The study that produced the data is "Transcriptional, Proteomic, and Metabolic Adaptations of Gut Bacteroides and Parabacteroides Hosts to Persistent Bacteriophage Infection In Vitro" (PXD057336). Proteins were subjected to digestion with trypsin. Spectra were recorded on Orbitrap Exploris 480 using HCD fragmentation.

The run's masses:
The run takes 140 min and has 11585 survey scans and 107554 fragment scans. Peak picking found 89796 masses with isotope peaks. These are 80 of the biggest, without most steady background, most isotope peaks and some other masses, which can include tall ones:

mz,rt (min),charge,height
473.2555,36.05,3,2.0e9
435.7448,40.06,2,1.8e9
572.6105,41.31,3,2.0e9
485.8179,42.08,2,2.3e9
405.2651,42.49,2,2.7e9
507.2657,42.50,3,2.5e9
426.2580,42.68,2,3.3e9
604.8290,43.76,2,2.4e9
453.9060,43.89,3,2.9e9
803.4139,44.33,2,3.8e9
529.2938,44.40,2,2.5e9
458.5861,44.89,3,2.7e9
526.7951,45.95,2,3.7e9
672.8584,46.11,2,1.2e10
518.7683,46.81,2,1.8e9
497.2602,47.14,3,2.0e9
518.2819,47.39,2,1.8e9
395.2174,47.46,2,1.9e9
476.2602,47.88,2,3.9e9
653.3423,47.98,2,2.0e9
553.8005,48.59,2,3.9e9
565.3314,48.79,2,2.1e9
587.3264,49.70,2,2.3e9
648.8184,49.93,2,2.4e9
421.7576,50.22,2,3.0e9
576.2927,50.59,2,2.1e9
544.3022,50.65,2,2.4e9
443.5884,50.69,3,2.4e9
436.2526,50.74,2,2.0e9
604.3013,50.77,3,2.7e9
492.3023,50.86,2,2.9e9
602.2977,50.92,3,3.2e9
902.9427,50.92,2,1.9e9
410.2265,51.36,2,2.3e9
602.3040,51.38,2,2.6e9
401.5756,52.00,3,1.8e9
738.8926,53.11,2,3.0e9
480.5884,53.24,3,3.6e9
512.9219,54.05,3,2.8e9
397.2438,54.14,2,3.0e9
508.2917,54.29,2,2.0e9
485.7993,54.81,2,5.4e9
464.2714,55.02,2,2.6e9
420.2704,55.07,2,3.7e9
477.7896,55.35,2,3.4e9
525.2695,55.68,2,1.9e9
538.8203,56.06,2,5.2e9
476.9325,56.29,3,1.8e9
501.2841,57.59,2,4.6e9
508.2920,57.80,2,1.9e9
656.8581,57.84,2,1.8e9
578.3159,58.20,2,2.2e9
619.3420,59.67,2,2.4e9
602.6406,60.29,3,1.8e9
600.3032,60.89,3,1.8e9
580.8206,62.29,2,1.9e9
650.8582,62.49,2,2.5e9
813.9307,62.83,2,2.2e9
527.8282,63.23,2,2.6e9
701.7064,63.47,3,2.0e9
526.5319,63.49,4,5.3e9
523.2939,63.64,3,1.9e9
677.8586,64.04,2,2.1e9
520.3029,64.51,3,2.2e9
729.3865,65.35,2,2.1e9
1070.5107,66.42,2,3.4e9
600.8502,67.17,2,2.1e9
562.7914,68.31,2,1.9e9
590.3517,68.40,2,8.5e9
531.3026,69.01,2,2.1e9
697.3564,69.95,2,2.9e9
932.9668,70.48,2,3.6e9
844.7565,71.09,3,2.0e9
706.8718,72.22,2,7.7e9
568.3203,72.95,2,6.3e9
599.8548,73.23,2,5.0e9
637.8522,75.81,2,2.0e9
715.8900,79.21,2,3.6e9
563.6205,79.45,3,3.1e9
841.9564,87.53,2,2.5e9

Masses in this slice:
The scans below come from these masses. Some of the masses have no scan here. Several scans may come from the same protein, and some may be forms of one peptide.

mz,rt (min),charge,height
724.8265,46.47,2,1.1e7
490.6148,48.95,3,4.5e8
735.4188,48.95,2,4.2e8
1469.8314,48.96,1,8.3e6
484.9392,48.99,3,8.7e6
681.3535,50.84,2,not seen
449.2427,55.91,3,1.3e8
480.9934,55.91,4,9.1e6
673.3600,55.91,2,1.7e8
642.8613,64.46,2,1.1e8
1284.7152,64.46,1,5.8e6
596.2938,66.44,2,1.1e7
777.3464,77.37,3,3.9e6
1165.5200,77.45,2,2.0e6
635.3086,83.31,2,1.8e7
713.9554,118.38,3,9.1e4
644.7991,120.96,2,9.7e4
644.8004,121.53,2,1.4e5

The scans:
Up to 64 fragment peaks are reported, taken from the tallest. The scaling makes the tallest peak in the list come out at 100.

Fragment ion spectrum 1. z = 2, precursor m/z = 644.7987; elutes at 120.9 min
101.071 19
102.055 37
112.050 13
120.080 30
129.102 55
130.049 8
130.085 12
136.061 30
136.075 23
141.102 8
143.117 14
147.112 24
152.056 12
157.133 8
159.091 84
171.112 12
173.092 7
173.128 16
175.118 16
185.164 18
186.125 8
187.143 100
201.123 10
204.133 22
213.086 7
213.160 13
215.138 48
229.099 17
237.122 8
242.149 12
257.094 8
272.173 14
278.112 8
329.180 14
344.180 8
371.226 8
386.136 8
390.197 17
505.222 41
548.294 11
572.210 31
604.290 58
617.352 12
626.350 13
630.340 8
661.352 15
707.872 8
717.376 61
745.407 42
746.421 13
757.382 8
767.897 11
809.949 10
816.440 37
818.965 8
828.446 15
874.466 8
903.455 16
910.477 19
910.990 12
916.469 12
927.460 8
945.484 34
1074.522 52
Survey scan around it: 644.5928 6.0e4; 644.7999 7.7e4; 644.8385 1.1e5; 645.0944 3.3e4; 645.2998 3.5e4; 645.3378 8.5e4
Proposed sequence: C(pyrocam)LEWLVDGEGK
ID confidence: 75%
Competing matches: anything else, 25%
From: RagB/SusD family nutrient uptake outer membrane protein (DWX27_01185, A0A412PJM4, Bacteroides intestinalis), if the peptide is right
Explained peaks:
* 102.055 = immonium E
* 129.102 = y1-18
* 130.085 = y1-17
* 147.112 = y1
* 159.091 = immonium W
* 204.133 = y2
* 229.099 = a2
* 257.094 = b2
* 386.136 = b3
* 390.197 = y4
* 505.222 = y5
* 572.210 = b4
* 604.290 = y6
* 717.376 = y7
* 903.455 = y8

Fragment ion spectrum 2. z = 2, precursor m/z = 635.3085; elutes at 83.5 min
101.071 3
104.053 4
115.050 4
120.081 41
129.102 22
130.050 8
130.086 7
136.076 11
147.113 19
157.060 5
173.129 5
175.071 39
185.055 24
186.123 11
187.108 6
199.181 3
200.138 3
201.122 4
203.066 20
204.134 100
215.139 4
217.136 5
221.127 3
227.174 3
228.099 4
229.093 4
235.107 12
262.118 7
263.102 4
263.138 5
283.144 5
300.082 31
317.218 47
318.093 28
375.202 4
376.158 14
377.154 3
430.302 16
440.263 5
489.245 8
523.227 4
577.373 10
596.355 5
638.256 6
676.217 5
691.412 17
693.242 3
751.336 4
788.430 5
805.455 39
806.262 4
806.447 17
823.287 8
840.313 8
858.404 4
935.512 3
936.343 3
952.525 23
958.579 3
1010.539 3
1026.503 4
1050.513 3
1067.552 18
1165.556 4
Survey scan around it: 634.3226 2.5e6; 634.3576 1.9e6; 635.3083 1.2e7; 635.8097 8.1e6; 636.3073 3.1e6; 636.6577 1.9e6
Proposed sequence: DSDFNNFIIGK
ID confidence: 99%
From: RagB/SusD family nutrient uptake outer membrane protein (DWX27_01185, A0A412PJM4, Bacteroides intestinalis)
Explained peaks:
* 120.081 = immonium F
* 129.102 = y1-18
* 130.086 = y1-17
* 147.113 = y1
* 175.071 = a2
* 185.055 = b2-18
* 186.123 = y2-18
* 187.108 = y2-17
* 199.181 = internal II-28
* 203.066 = b2
* 204.134 = y2
* 227.174 = internal II
* 229.093 = internal NN
* 235.107 = internal DF-28
* 262.118 = internal FN
* 263.102 = internal DF
* 300.082 = b3-18
* 317.218 = y3
* 318.093 = b3
* 375.202 = internal NFI
* 376.158 = internal FNN
* 430.302 = y4
* 489.245 = internal NNFI
* 523.227 = internal FNNF
* 577.373 = y5
* 676.217 = b6-17
* 691.412 = y6
* 693.242 = b6
* 788.430 = y7-17
* 805.455 = y7
* 823.287 = b7-17
* 840.313 = b7
* 952.525 = y8
* 1067.552 = y9

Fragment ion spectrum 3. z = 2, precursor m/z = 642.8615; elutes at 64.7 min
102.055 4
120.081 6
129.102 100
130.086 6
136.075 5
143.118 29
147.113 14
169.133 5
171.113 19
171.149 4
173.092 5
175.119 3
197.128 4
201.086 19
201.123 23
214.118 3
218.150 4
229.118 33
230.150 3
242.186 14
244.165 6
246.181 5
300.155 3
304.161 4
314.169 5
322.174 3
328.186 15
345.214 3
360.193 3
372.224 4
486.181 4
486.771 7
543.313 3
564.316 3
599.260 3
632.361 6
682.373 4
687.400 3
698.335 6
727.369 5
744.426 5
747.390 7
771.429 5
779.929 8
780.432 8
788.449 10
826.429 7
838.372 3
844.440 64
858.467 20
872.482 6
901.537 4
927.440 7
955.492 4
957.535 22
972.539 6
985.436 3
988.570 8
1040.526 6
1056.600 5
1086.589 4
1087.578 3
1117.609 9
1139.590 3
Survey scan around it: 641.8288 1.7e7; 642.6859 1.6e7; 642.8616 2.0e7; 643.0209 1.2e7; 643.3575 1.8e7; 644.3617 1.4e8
Proposed sequence: DLVVNVAQTTPK
ID confidence: 99%
From: YhcH/YjgK/YiaL family protein (DWX27_04640, A0A3E4L1E7, Bacteroides intestinalis)
Explained peaks:
* 129.102 = y1-18
* 130.086 = y1-17
* 147.113 = y1
* 201.123 = a2
* 229.118 = b2
* 244.165 = y2
* 300.155 = internal TTP
* 328.186 = b3
* 345.214 = y3
* 744.426 = y7
* 858.467 = y8
* 957.535 = y9
* 1056.600 = y10

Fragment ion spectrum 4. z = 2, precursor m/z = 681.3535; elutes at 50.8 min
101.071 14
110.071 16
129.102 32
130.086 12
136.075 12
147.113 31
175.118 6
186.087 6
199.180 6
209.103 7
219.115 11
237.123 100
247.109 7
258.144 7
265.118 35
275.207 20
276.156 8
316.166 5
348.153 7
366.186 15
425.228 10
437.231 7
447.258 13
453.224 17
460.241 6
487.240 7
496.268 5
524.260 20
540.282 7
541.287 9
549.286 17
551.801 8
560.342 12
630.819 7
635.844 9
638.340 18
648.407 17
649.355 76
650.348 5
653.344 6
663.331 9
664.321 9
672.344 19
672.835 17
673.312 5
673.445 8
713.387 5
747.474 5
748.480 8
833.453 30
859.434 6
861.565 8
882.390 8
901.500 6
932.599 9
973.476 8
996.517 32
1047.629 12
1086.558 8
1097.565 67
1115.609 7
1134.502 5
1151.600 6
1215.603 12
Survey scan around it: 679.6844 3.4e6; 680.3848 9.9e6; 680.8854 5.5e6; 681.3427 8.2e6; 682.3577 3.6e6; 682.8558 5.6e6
Proposed sequence: M(ox)VVDRLENLEK
ID confidence: 90%
From: YhcH/YjgK/YiaL family protein (DWX27_04640, A0A3E4L1E7, Bacteroides intestinalis)
Explained peaks:
* 129.102 = y1-18
* 130.086 = y1-17
* 147.113 = y1
* 219.115 = a2
* 247.109 = b2
* 258.144 = y2-18
* 276.156 = y2
* 487.240 = b8^2+
* 649.355 = parent-64^2+
* 859.434 = b7
* 901.500 = y7
* 973.476 = b8
* 1086.558 = b9
* 1115.609 = y9
* 1151.600 = b10-64
* 1215.603 = b10
Likely also present: TYTYC(cam)ILGDKK, charge 2, m/z 681.34; its peaks: b2 265.118, y2 275.207, y4 447.258, y5 560.342, y7 833.453, y8 996.517, y9 1097.565

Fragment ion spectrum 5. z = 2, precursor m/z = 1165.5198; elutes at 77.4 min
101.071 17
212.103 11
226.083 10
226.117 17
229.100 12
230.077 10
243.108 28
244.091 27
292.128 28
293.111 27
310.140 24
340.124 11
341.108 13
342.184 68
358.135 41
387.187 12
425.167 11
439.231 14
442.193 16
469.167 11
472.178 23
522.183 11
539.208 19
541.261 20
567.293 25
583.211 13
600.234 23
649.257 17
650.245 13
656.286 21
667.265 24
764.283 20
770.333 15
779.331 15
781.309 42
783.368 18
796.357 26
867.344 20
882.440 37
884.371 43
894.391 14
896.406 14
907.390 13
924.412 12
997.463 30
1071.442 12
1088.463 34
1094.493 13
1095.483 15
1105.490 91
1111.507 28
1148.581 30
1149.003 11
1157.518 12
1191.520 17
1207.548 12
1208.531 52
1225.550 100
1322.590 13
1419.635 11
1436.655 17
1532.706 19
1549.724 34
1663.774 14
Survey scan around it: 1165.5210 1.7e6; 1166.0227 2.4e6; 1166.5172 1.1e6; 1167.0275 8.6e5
Proposed sequence: MPIPQSEVDNNPNLNQNDQY
ID confidence: 98%
From: RagB/SusD family nutrient uptake outer membrane protein (DWX27_01185, A0A412PJM4, Bacteroides intestinalis)
Explained peaks:
* 101.071 = immonium Q
* 212.103 = internal NP
* 226.117 = internal PQ
* 229.100 = b2
* 230.077 = internal DN
* 243.108 = internal NQ
* 244.091 = internal DQ
* 292.128 = y2-18
* 293.111 = y2-17
* 310.140 = y2
* 342.184 = b3
* 358.135 = internal QND
* 425.167 = y3
* 439.231 = b4
* 442.193 = internal PQSE
* 472.178 = internal NQND
* 522.183 = y4-17
* 539.208 = y4
* 541.261 = internal PQSEV
* 567.293 = b5
* 649.257 = y5-18
* 650.245 = y5-17
* 656.286 = internal PQSEVD
* 667.265 = y5
* 764.283 = y6-17
* 781.309 = y6
* 783.368 = b7
* 882.440 = b8
* 894.391 = y7
* 997.463 = b9
* 1088.463 = y9-17
* 1094.493 = b10-17
* 1105.490 = y9
* 1111.507 = b10
* 1207.548 = b11-18
* 1208.531 = b11-17
* 1225.550 = b11
* 1322.590 = b12
* 1419.635 = b13-17
* 1436.655 = b13
* 1532.706 = b14-17
* 1549.724 = b14
* 1663.774 = b15

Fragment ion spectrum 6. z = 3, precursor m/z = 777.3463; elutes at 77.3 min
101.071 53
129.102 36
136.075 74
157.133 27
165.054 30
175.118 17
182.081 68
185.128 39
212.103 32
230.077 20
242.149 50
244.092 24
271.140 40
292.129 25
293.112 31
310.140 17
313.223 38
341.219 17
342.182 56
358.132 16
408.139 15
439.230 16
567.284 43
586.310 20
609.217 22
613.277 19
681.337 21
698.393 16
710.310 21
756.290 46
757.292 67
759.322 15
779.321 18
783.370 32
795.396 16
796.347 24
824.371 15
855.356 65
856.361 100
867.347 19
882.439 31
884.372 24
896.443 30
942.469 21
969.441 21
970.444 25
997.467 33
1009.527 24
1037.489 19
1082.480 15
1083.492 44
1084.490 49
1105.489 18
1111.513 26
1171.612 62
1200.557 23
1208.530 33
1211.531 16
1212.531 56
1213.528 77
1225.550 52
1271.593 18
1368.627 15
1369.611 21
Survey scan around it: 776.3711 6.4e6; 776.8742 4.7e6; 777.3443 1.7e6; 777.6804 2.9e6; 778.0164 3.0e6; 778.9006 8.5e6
Same neutral mass as scan 5, in a different charge state and at about the same time. The peaks in common include scan 5's b3, b7, b8, b9, b10, b11, y2 and y9.
Proposed sequence: MPIPQSEVDNNPNLNQNDQY
ID confidence: 90%
From: RagB/SusD family nutrient uptake outer membrane protein (DWX27_01185, A0A412PJM4, Bacteroides intestinalis)
Explained peaks:
* 101.071 = immonium Q
* 136.075 = immonium Y
* 182.081 = y1
* 292.129 = y2-18
* 293.112 = y2-17
* 310.140 = y2
* 342.182 = b3
* 408.139 = y3-17
* 439.230 = internal NPNL
* 567.284 = internal PNLNQ
* 783.370 = b7
* 882.439 = b8
* 997.467 = b9
* 1105.489 = y9
* 1111.513 = b10
* 1208.530 = b11-17
* 1225.550 = b11
Likely also present: LAGVENIVFC(cam)C(cam)NR, charge 2, m/z 776.37; its peaks: y1 175.118, b2 185.128, b3 242.149, b4 341.219, y5 756.290, y6 855.356, y8 1082.480, y9 1211.531

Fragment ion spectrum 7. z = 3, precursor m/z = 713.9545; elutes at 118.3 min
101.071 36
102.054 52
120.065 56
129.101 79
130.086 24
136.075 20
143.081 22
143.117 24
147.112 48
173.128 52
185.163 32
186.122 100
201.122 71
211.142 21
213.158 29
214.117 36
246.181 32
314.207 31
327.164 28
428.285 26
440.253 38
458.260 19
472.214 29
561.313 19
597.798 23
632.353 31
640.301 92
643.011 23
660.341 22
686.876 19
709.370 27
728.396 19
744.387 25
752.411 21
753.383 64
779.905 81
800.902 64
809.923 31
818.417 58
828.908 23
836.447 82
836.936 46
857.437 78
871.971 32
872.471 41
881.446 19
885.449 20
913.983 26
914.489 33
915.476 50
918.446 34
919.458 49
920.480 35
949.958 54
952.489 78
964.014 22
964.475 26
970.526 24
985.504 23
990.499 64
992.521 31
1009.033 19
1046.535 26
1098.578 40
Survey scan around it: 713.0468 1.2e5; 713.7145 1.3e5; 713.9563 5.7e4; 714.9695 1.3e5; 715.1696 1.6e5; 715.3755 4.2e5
Proposed sequence: not identified

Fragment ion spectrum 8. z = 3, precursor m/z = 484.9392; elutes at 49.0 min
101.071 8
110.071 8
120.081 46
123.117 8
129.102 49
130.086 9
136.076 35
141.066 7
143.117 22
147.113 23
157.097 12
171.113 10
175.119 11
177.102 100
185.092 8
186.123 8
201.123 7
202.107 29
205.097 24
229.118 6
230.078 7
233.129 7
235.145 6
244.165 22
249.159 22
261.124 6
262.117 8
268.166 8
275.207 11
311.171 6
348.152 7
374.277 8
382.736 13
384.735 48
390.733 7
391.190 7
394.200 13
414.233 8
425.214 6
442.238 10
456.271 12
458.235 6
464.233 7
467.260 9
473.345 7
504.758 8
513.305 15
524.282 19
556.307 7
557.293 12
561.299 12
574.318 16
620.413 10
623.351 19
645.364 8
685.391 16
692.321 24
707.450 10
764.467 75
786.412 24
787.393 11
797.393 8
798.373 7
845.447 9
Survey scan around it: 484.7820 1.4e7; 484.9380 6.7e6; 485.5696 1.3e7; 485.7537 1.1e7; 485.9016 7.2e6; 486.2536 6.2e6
Proposed sequence: GKDLVVN(-nh3)VAQTTPK
ID confidence: 40%
Competing matches: anything else, 60%
From: YhcH/YjgK/YiaL family protein (DWX27_04640, A0A3E4L1E7, Bacteroides intestinalis), if the peptide is right
Explained peaks:
* 101.071 = immonium Q
* 129.102 = y1-18
* 130.086 = y1-17
* 147.113 = y1
* 186.123 = b2
* 244.165 = y2
* 414.233 = b4
* 513.305 = b5
* 556.307 = y5-18
* 557.293 = y5-17
* 574.318 = y5

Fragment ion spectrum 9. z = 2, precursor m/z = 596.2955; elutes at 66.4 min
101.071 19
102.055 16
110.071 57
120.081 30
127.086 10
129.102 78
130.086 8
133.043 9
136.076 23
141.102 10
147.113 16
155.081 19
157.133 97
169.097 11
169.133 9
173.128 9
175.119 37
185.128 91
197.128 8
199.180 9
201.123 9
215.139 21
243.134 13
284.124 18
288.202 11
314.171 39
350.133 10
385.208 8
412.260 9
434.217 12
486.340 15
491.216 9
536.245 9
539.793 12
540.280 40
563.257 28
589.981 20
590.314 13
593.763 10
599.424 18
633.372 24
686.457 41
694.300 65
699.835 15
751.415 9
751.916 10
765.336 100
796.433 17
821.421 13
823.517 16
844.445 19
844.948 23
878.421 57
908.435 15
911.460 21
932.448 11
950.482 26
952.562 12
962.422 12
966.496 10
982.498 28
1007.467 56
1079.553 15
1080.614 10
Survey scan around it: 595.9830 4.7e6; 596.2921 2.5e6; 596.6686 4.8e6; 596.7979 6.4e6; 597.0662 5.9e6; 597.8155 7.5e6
Proposed sequence: ALELAMEC(cam)VR
ID confidence: 99%
From: RagB/SusD family nutrient uptake outer membrane protein (DWX27_01185, A0A412PJM4, Bacteroides intestinalis)
Explained peaks:
* 102.055 = immonium E
* 133.043 = immonium C(cam)
* 157.133 = a2
* 175.119 = y1
* 185.128 = b2
* 314.171 = b3
* 434.217 = y3
* 563.257 = y4
* 694.300 = y5
* 765.336 = y6
* 878.421 = y7
* 1007.467 = y8

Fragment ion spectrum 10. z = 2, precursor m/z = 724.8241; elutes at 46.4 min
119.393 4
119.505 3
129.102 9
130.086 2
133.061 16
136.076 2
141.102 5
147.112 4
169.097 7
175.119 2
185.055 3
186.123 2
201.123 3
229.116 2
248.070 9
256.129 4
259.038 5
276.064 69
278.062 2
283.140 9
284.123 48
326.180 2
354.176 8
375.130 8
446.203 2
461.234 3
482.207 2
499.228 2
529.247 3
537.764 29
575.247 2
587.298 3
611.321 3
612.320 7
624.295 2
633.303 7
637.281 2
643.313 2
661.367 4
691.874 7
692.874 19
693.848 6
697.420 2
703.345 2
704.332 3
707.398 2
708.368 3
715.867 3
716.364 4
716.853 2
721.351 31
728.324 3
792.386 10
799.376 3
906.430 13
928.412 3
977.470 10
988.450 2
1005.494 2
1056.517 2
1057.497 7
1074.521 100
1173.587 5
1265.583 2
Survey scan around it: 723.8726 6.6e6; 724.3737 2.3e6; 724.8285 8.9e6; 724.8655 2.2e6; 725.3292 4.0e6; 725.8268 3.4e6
Proposed sequence: DC(cam)VPANAPYNAEK
ID confidence: 99%
From: YhcH/YjgK/YiaL family protein (DWX27_04640, A0A3E4L1E7, Bacteroides intestinalis)
Explained peaks:
* 129.102 = y1-18
* 130.086 = y1-17
* 136.076 = immonium Y
* 141.102 = internal PA-28
* 147.112 = y1
* 169.097 = internal PA
* 248.070 = a2
* 276.064 = b2
* 283.140 = internal PAN
* 354.176 = internal PANA
* 375.130 = b3
* 446.203 = internal NAPY
* 461.234 = y4
* 529.247 = y10-17^2+
* 537.764 = y10^2+
* 575.247 = internal PYNAE
* 587.298 = y11^2+
* 624.295 = y5
* 703.345 = y6-18
* 721.351 = y6
* 792.386 = y7
* 906.430 = y8
* 977.470 = y9
* 1056.517 = y10-18
* 1057.497 = y10-17
* 1074.521 = y10
* 1173.587 = y11

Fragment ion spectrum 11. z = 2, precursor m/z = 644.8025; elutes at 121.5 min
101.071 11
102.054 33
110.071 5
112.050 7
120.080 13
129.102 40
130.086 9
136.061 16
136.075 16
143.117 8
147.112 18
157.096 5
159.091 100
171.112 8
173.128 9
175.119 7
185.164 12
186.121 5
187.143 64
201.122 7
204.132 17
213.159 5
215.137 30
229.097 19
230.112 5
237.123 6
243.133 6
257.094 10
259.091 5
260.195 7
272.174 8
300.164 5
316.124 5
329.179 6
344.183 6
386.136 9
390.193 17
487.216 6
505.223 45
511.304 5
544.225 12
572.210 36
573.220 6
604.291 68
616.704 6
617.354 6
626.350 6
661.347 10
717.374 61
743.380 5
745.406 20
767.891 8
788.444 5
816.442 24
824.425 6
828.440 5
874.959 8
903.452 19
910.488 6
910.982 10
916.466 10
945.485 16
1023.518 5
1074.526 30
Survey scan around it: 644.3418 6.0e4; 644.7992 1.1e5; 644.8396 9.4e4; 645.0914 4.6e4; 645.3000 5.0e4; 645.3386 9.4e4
Proposed sequence: C(pyrocam)LEWLVDGEGK
ID confidence: 40%
Competing matches: anything else, 60%
From: RagB/SusD family nutrient uptake outer membrane protein (DWX27_01185, A0A412PJM4, Bacteroides intestinalis), if the peptide is right
Explained peaks:
* 102.054 = immonium E
* 129.102 = y1-18
* 130.086 = y1-17
* 147.112 = y1
* 159.091 = immonium W
* 185.164 = internal LV-28
* 186.121 = y2-18
* 204.132 = y2
* 213.159 = internal LV
* 215.137 = internal LE-28
* 229.097 = a2
* 243.133 = internal LE
* 257.094 = b2
* 386.136 = b3
* 390.193 = y4
* 487.216 = y5-18
* 505.223 = y5
* 572.210 = b4
* 604.291 = y6
* 717.374 = y7
* 903.452 = y8

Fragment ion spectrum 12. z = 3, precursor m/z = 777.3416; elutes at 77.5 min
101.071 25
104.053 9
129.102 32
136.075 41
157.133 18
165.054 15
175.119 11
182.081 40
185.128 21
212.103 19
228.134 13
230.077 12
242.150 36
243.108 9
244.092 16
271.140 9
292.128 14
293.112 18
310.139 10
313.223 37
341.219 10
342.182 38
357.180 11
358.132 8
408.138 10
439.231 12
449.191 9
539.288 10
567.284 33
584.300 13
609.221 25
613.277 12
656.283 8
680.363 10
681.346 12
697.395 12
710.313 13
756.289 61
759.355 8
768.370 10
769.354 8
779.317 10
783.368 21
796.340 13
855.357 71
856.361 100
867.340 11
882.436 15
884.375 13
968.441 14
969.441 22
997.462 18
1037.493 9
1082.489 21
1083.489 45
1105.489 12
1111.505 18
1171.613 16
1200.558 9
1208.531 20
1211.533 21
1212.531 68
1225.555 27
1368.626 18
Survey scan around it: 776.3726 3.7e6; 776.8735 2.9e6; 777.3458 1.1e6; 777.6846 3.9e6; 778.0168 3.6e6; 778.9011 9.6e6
Same precursor as scan 6 and at about the same time. Recurring here: scan 6's b7, b8, b9, b10, b11, y1, y2 and y9.
Proposed sequence: MPIPQSEVDNNPNLNQNDQY
ID confidence: 90%
From: RagB/SusD family nutrient uptake outer membrane protein (DWX27_01185, A0A412PJM4, Bacteroides intestinalis)
Explained peaks:
* 101.071 = immonium Q
* 104.053 = immonium M
* 136.075 = immonium Y
* 182.081 = y1
* 292.128 = y2-18
* 293.112 = y2-17
* 310.139 = y2
* 342.182 = b3
* 358.132 = internal QND
* 408.138 = y3-17
* 439.231 = internal NPNL
* 567.284 = internal PNLNQ
* 656.283 = internal PQSEVD
* 783.368 = b7
* 882.436 = b8
* 997.462 = b9
* 1105.489 = y9
* 1111.505 = b10
* 1208.531 = b11-17
* 1225.555 = b11
Likely also present: LAGVENIVFC(cam)C(cam)NR, charge 2, m/z 776.37; its peaks: y1 175.119, b2 185.128, b3 242.150, b4 341.219, y3 449.191, b6 584.300, y4 609.221, y5 756.289, y6 855.357, y7 968.441, y8 1082.489, y9 1211.533

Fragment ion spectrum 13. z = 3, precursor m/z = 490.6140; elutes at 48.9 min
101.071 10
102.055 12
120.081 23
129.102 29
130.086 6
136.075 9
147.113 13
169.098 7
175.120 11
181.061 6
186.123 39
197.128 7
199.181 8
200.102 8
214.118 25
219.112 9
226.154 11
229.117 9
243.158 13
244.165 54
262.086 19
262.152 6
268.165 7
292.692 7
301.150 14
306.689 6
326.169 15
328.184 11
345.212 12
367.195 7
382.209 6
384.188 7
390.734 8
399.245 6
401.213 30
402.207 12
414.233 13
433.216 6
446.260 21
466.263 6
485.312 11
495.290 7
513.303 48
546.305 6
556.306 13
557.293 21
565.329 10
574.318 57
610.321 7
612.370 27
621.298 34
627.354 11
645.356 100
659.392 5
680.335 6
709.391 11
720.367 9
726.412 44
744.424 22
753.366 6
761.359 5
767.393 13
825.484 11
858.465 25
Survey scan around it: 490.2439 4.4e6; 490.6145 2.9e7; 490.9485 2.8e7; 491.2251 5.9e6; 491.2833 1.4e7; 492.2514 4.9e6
Compared with scan 3, this peptide measures about 185.11 Da heavier. Shared peaks include scan 3's y1, y2, y3, y7 and y8. Moved by the same mass: that scan's b2 to 414.233 (b4 here), b3 to 513.303 (b5 here).
Proposed sequence: GKDLVVNVAQTTPK
ID confidence: 99%
From: YhcH/YjgK/YiaL family protein (DWX27_04640, A0A3E4L1E7, Bacteroides intestinalis)
Explained peaks:
* 101.071 = immonium Q
* 129.102 = y1-18
* 130.086 = y1-17
* 147.113 = y1
* 169.098 = b2-17
* 186.123 = b2
* 200.102 = internal AQ
* 214.118 = internal VN
* 226.154 = y2-18
* 229.117 = internal DL
* 244.165 = y2
* 301.150 = b3
* 306.689 = b6^2+
* 328.184 = y3-17
* 345.212 = y3
* 414.233 = b4
* 446.260 = y4
* 495.290 = b5-18
* 513.303 = b5
* 556.306 = y5-18
* 557.293 = y5-17
* 574.318 = y5
* 612.370 = b6
* 645.356 = y6
* 709.391 = b7-17
* 726.412 = b7
* 744.424 = y7
* 825.484 = b8
* 858.465 = y8

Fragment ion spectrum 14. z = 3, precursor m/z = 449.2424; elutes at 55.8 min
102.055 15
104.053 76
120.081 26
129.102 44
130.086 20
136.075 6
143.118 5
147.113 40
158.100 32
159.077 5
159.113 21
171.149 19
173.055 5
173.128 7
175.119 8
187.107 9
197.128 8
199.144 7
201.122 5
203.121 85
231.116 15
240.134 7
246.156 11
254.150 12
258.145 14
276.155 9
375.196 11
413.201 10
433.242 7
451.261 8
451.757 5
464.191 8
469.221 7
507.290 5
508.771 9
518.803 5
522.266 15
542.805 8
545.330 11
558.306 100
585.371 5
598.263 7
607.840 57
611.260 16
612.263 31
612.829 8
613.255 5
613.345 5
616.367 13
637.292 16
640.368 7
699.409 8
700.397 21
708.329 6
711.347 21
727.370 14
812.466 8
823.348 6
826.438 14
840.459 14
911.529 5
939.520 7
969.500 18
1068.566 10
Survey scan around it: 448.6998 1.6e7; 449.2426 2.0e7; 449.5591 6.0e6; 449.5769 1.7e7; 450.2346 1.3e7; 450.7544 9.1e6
Compared with scan 4, the neutral mass is about 15.99 Da lighter. Recurring here: that scan's y1 and y2. Shifted by that mass: that scan's b2 to 231.116.
Proposed sequence: MVVDRLENLEK
ID confidence: 99%
From: YhcH/YjgK/YiaL family protein (DWX27_04640, A0A3E4L1E7, Bacteroides intestinalis)
Explained peaks:
* 102.055 = immonium E
* 104.053 = immonium M
* 129.102 = y1-18
* 130.086 = y1-17
* 147.113 = y1
* 171.149 = internal VV-28
* 199.144 = internal VV
* 203.121 = a2
* 231.116 = b2
* 258.145 = y2-18
* 276.155 = y2
* 451.261 = y7^2+
* 508.771 = y8^2+
* 558.306 = y9^2+
* 607.840 = y10^2+
Likely also present: KVPSLDADFEAR, charge 3, m/z 449.90; its peaks: y1 175.119, y2 246.156, y3 375.196, y4 522.266, y5 637.292, b6 640.368, y6 708.329

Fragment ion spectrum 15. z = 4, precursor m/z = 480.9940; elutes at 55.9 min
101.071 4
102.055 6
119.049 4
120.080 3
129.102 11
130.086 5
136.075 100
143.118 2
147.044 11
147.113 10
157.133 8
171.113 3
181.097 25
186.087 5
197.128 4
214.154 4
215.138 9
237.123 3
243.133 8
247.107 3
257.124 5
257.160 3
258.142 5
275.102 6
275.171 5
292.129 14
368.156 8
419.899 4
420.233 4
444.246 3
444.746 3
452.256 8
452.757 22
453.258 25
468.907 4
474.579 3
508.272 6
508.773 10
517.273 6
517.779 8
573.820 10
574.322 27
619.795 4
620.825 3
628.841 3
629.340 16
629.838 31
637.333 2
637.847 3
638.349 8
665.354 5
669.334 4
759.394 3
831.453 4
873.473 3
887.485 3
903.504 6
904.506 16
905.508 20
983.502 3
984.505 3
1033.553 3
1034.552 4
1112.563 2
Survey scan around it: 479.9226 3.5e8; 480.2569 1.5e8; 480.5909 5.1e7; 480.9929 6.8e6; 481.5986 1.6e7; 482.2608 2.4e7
Proposed sequence: unassigned

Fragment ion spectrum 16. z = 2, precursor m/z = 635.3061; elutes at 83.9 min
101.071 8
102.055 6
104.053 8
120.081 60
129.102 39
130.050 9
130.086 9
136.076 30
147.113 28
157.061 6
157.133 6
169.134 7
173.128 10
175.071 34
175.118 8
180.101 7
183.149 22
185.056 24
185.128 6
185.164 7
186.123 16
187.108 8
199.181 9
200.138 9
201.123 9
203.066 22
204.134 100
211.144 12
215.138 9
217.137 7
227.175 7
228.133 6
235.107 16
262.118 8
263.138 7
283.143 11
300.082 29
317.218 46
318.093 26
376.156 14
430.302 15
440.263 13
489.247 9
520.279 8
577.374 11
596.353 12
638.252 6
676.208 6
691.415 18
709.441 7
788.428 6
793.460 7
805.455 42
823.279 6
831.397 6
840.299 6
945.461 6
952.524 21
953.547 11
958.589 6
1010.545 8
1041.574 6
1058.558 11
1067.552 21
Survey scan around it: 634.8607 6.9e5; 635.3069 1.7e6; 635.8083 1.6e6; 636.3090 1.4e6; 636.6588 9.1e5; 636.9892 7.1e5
Same precursor as scan 2 and at about the same time. The peaks in common include scan 2's y2, y3, y4, y5, y6, y7, y8 and y9.
Proposed sequence: DSDFNNFIIGK
ID confidence: 99%
From: RagB/SusD family nutrient uptake outer membrane protein (DWX27_01185, A0A412PJM4, Bacteroides intestinalis)
Explained peaks:
* 120.081 = immonium F
* 129.102 = y1-18
* 130.086 = y1-17
* 147.113 = y1
* 175.071 = a2
* 185.056 = b2-18
* 186.123 = y2-18
* 187.108 = y2-17
* 199.181 = internal II-28
* 203.066 = b2
* 204.134 = y2
* 227.175 = internal II
* 262.118 = internal FN
* 300.082 = b3-18
* 317.218 = y3
* 318.093 = b3
* 430.302 = y4
* 489.247 = internal NNFI
* 577.374 = y5
* 691.415 = y6
* 788.428 = y7-17
* 805.455 = y7
* 952.524 = y8
* 1067.552 = y9

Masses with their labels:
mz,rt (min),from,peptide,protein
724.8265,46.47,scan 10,DC(cam)VPANAPYNAEK,YhcH/YjgK/YiaL family protein (A0A3E4L1E7)
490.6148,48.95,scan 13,GKDLVVNVAQTTPK,YhcH/YjgK/YiaL family protein (A0A3E4L1E7)
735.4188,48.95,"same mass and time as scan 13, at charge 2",GKDLVVNVAQTTPK,YhcH/YjgK/YiaL family protein (A0A3E4L1E7)
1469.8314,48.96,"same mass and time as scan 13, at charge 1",GKDLVVNVAQTTPK,YhcH/YjgK/YiaL family protein (A0A3E4L1E7)
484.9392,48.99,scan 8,GKDLVVN(-nh3)VAQTTPK (only a guess),"YhcH/YjgK/YiaL family protein (A0A3E4L1E7), if the peptide is right"
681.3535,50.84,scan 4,M(ox)VVDRLENLEK,YhcH/YjgK/YiaL family protein (A0A3E4L1E7)
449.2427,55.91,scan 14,MVVDRLENLEK,YhcH/YjgK/YiaL family protein (A0A3E4L1E7)
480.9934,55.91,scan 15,not assigned,-
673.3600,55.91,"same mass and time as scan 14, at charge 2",MVVDRLENLEK,YhcH/YjgK/YiaL family protein (A0A3E4L1E7)
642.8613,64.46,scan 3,DLVVNVAQTTPK,YhcH/YjgK/YiaL family protein (A0A3E4L1E7)
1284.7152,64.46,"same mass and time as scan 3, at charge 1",DLVVNVAQTTPK,YhcH/YjgK/YiaL family protein (A0A3E4L1E7)
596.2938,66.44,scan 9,ALELAMEC(cam)VR,RagB/SusD family nutrient uptake outer membrane protein (A0A412PJM4)
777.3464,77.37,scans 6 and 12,MPIPQSEVDNNPNLNQNDQY,RagB/SusD family nutrient uptake outer membrane protein (A0A412PJM4)
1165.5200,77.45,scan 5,MPIPQSEVDNNPNLNQNDQY,RagB/SusD family nutrient uptake outer membrane protein (A0A412PJM4)
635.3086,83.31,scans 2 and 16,DSDFNNFIIGK,RagB/SusD family nutrient uptake outer membrane protein (A0A412PJM4)
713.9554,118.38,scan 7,not assigned,-
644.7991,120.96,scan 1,C(pyrocam)LEWLVDGEGK (uncertain),"RagB/SusD family nutrient uptake outer membrane protein (A0A412PJM4), if the peptide is right"
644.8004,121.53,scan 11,C(pyrocam)LEWLVDGEGK (only a guess),"RagB/SusD family nutrient uptake outer membrane protein (A0A412PJM4), if the peptide is right"

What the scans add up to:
- Scans 2, 5, 6, 9, 12 and 16: 3 peptides of RagB/SusD family nutrient uptake outer membrane protein (DWX27_01185, A0A412PJM4, Bacteroides intestinalis). These scans cover residues 458-467, 489-499 and 503-522 of its 522 residues. Scans 1 and 11 may belong here too.
- Scans 3, 4, 10, 13 and 14: 4 peptides of YhcH/YjgK/YiaL family protein (DWX27_04640, A0A3E4L1E7, Bacteroides intestinalis). These scans cover residues 1-11, 43-56 and 89-101 of its 148 residues. Scan 8 may belong here too.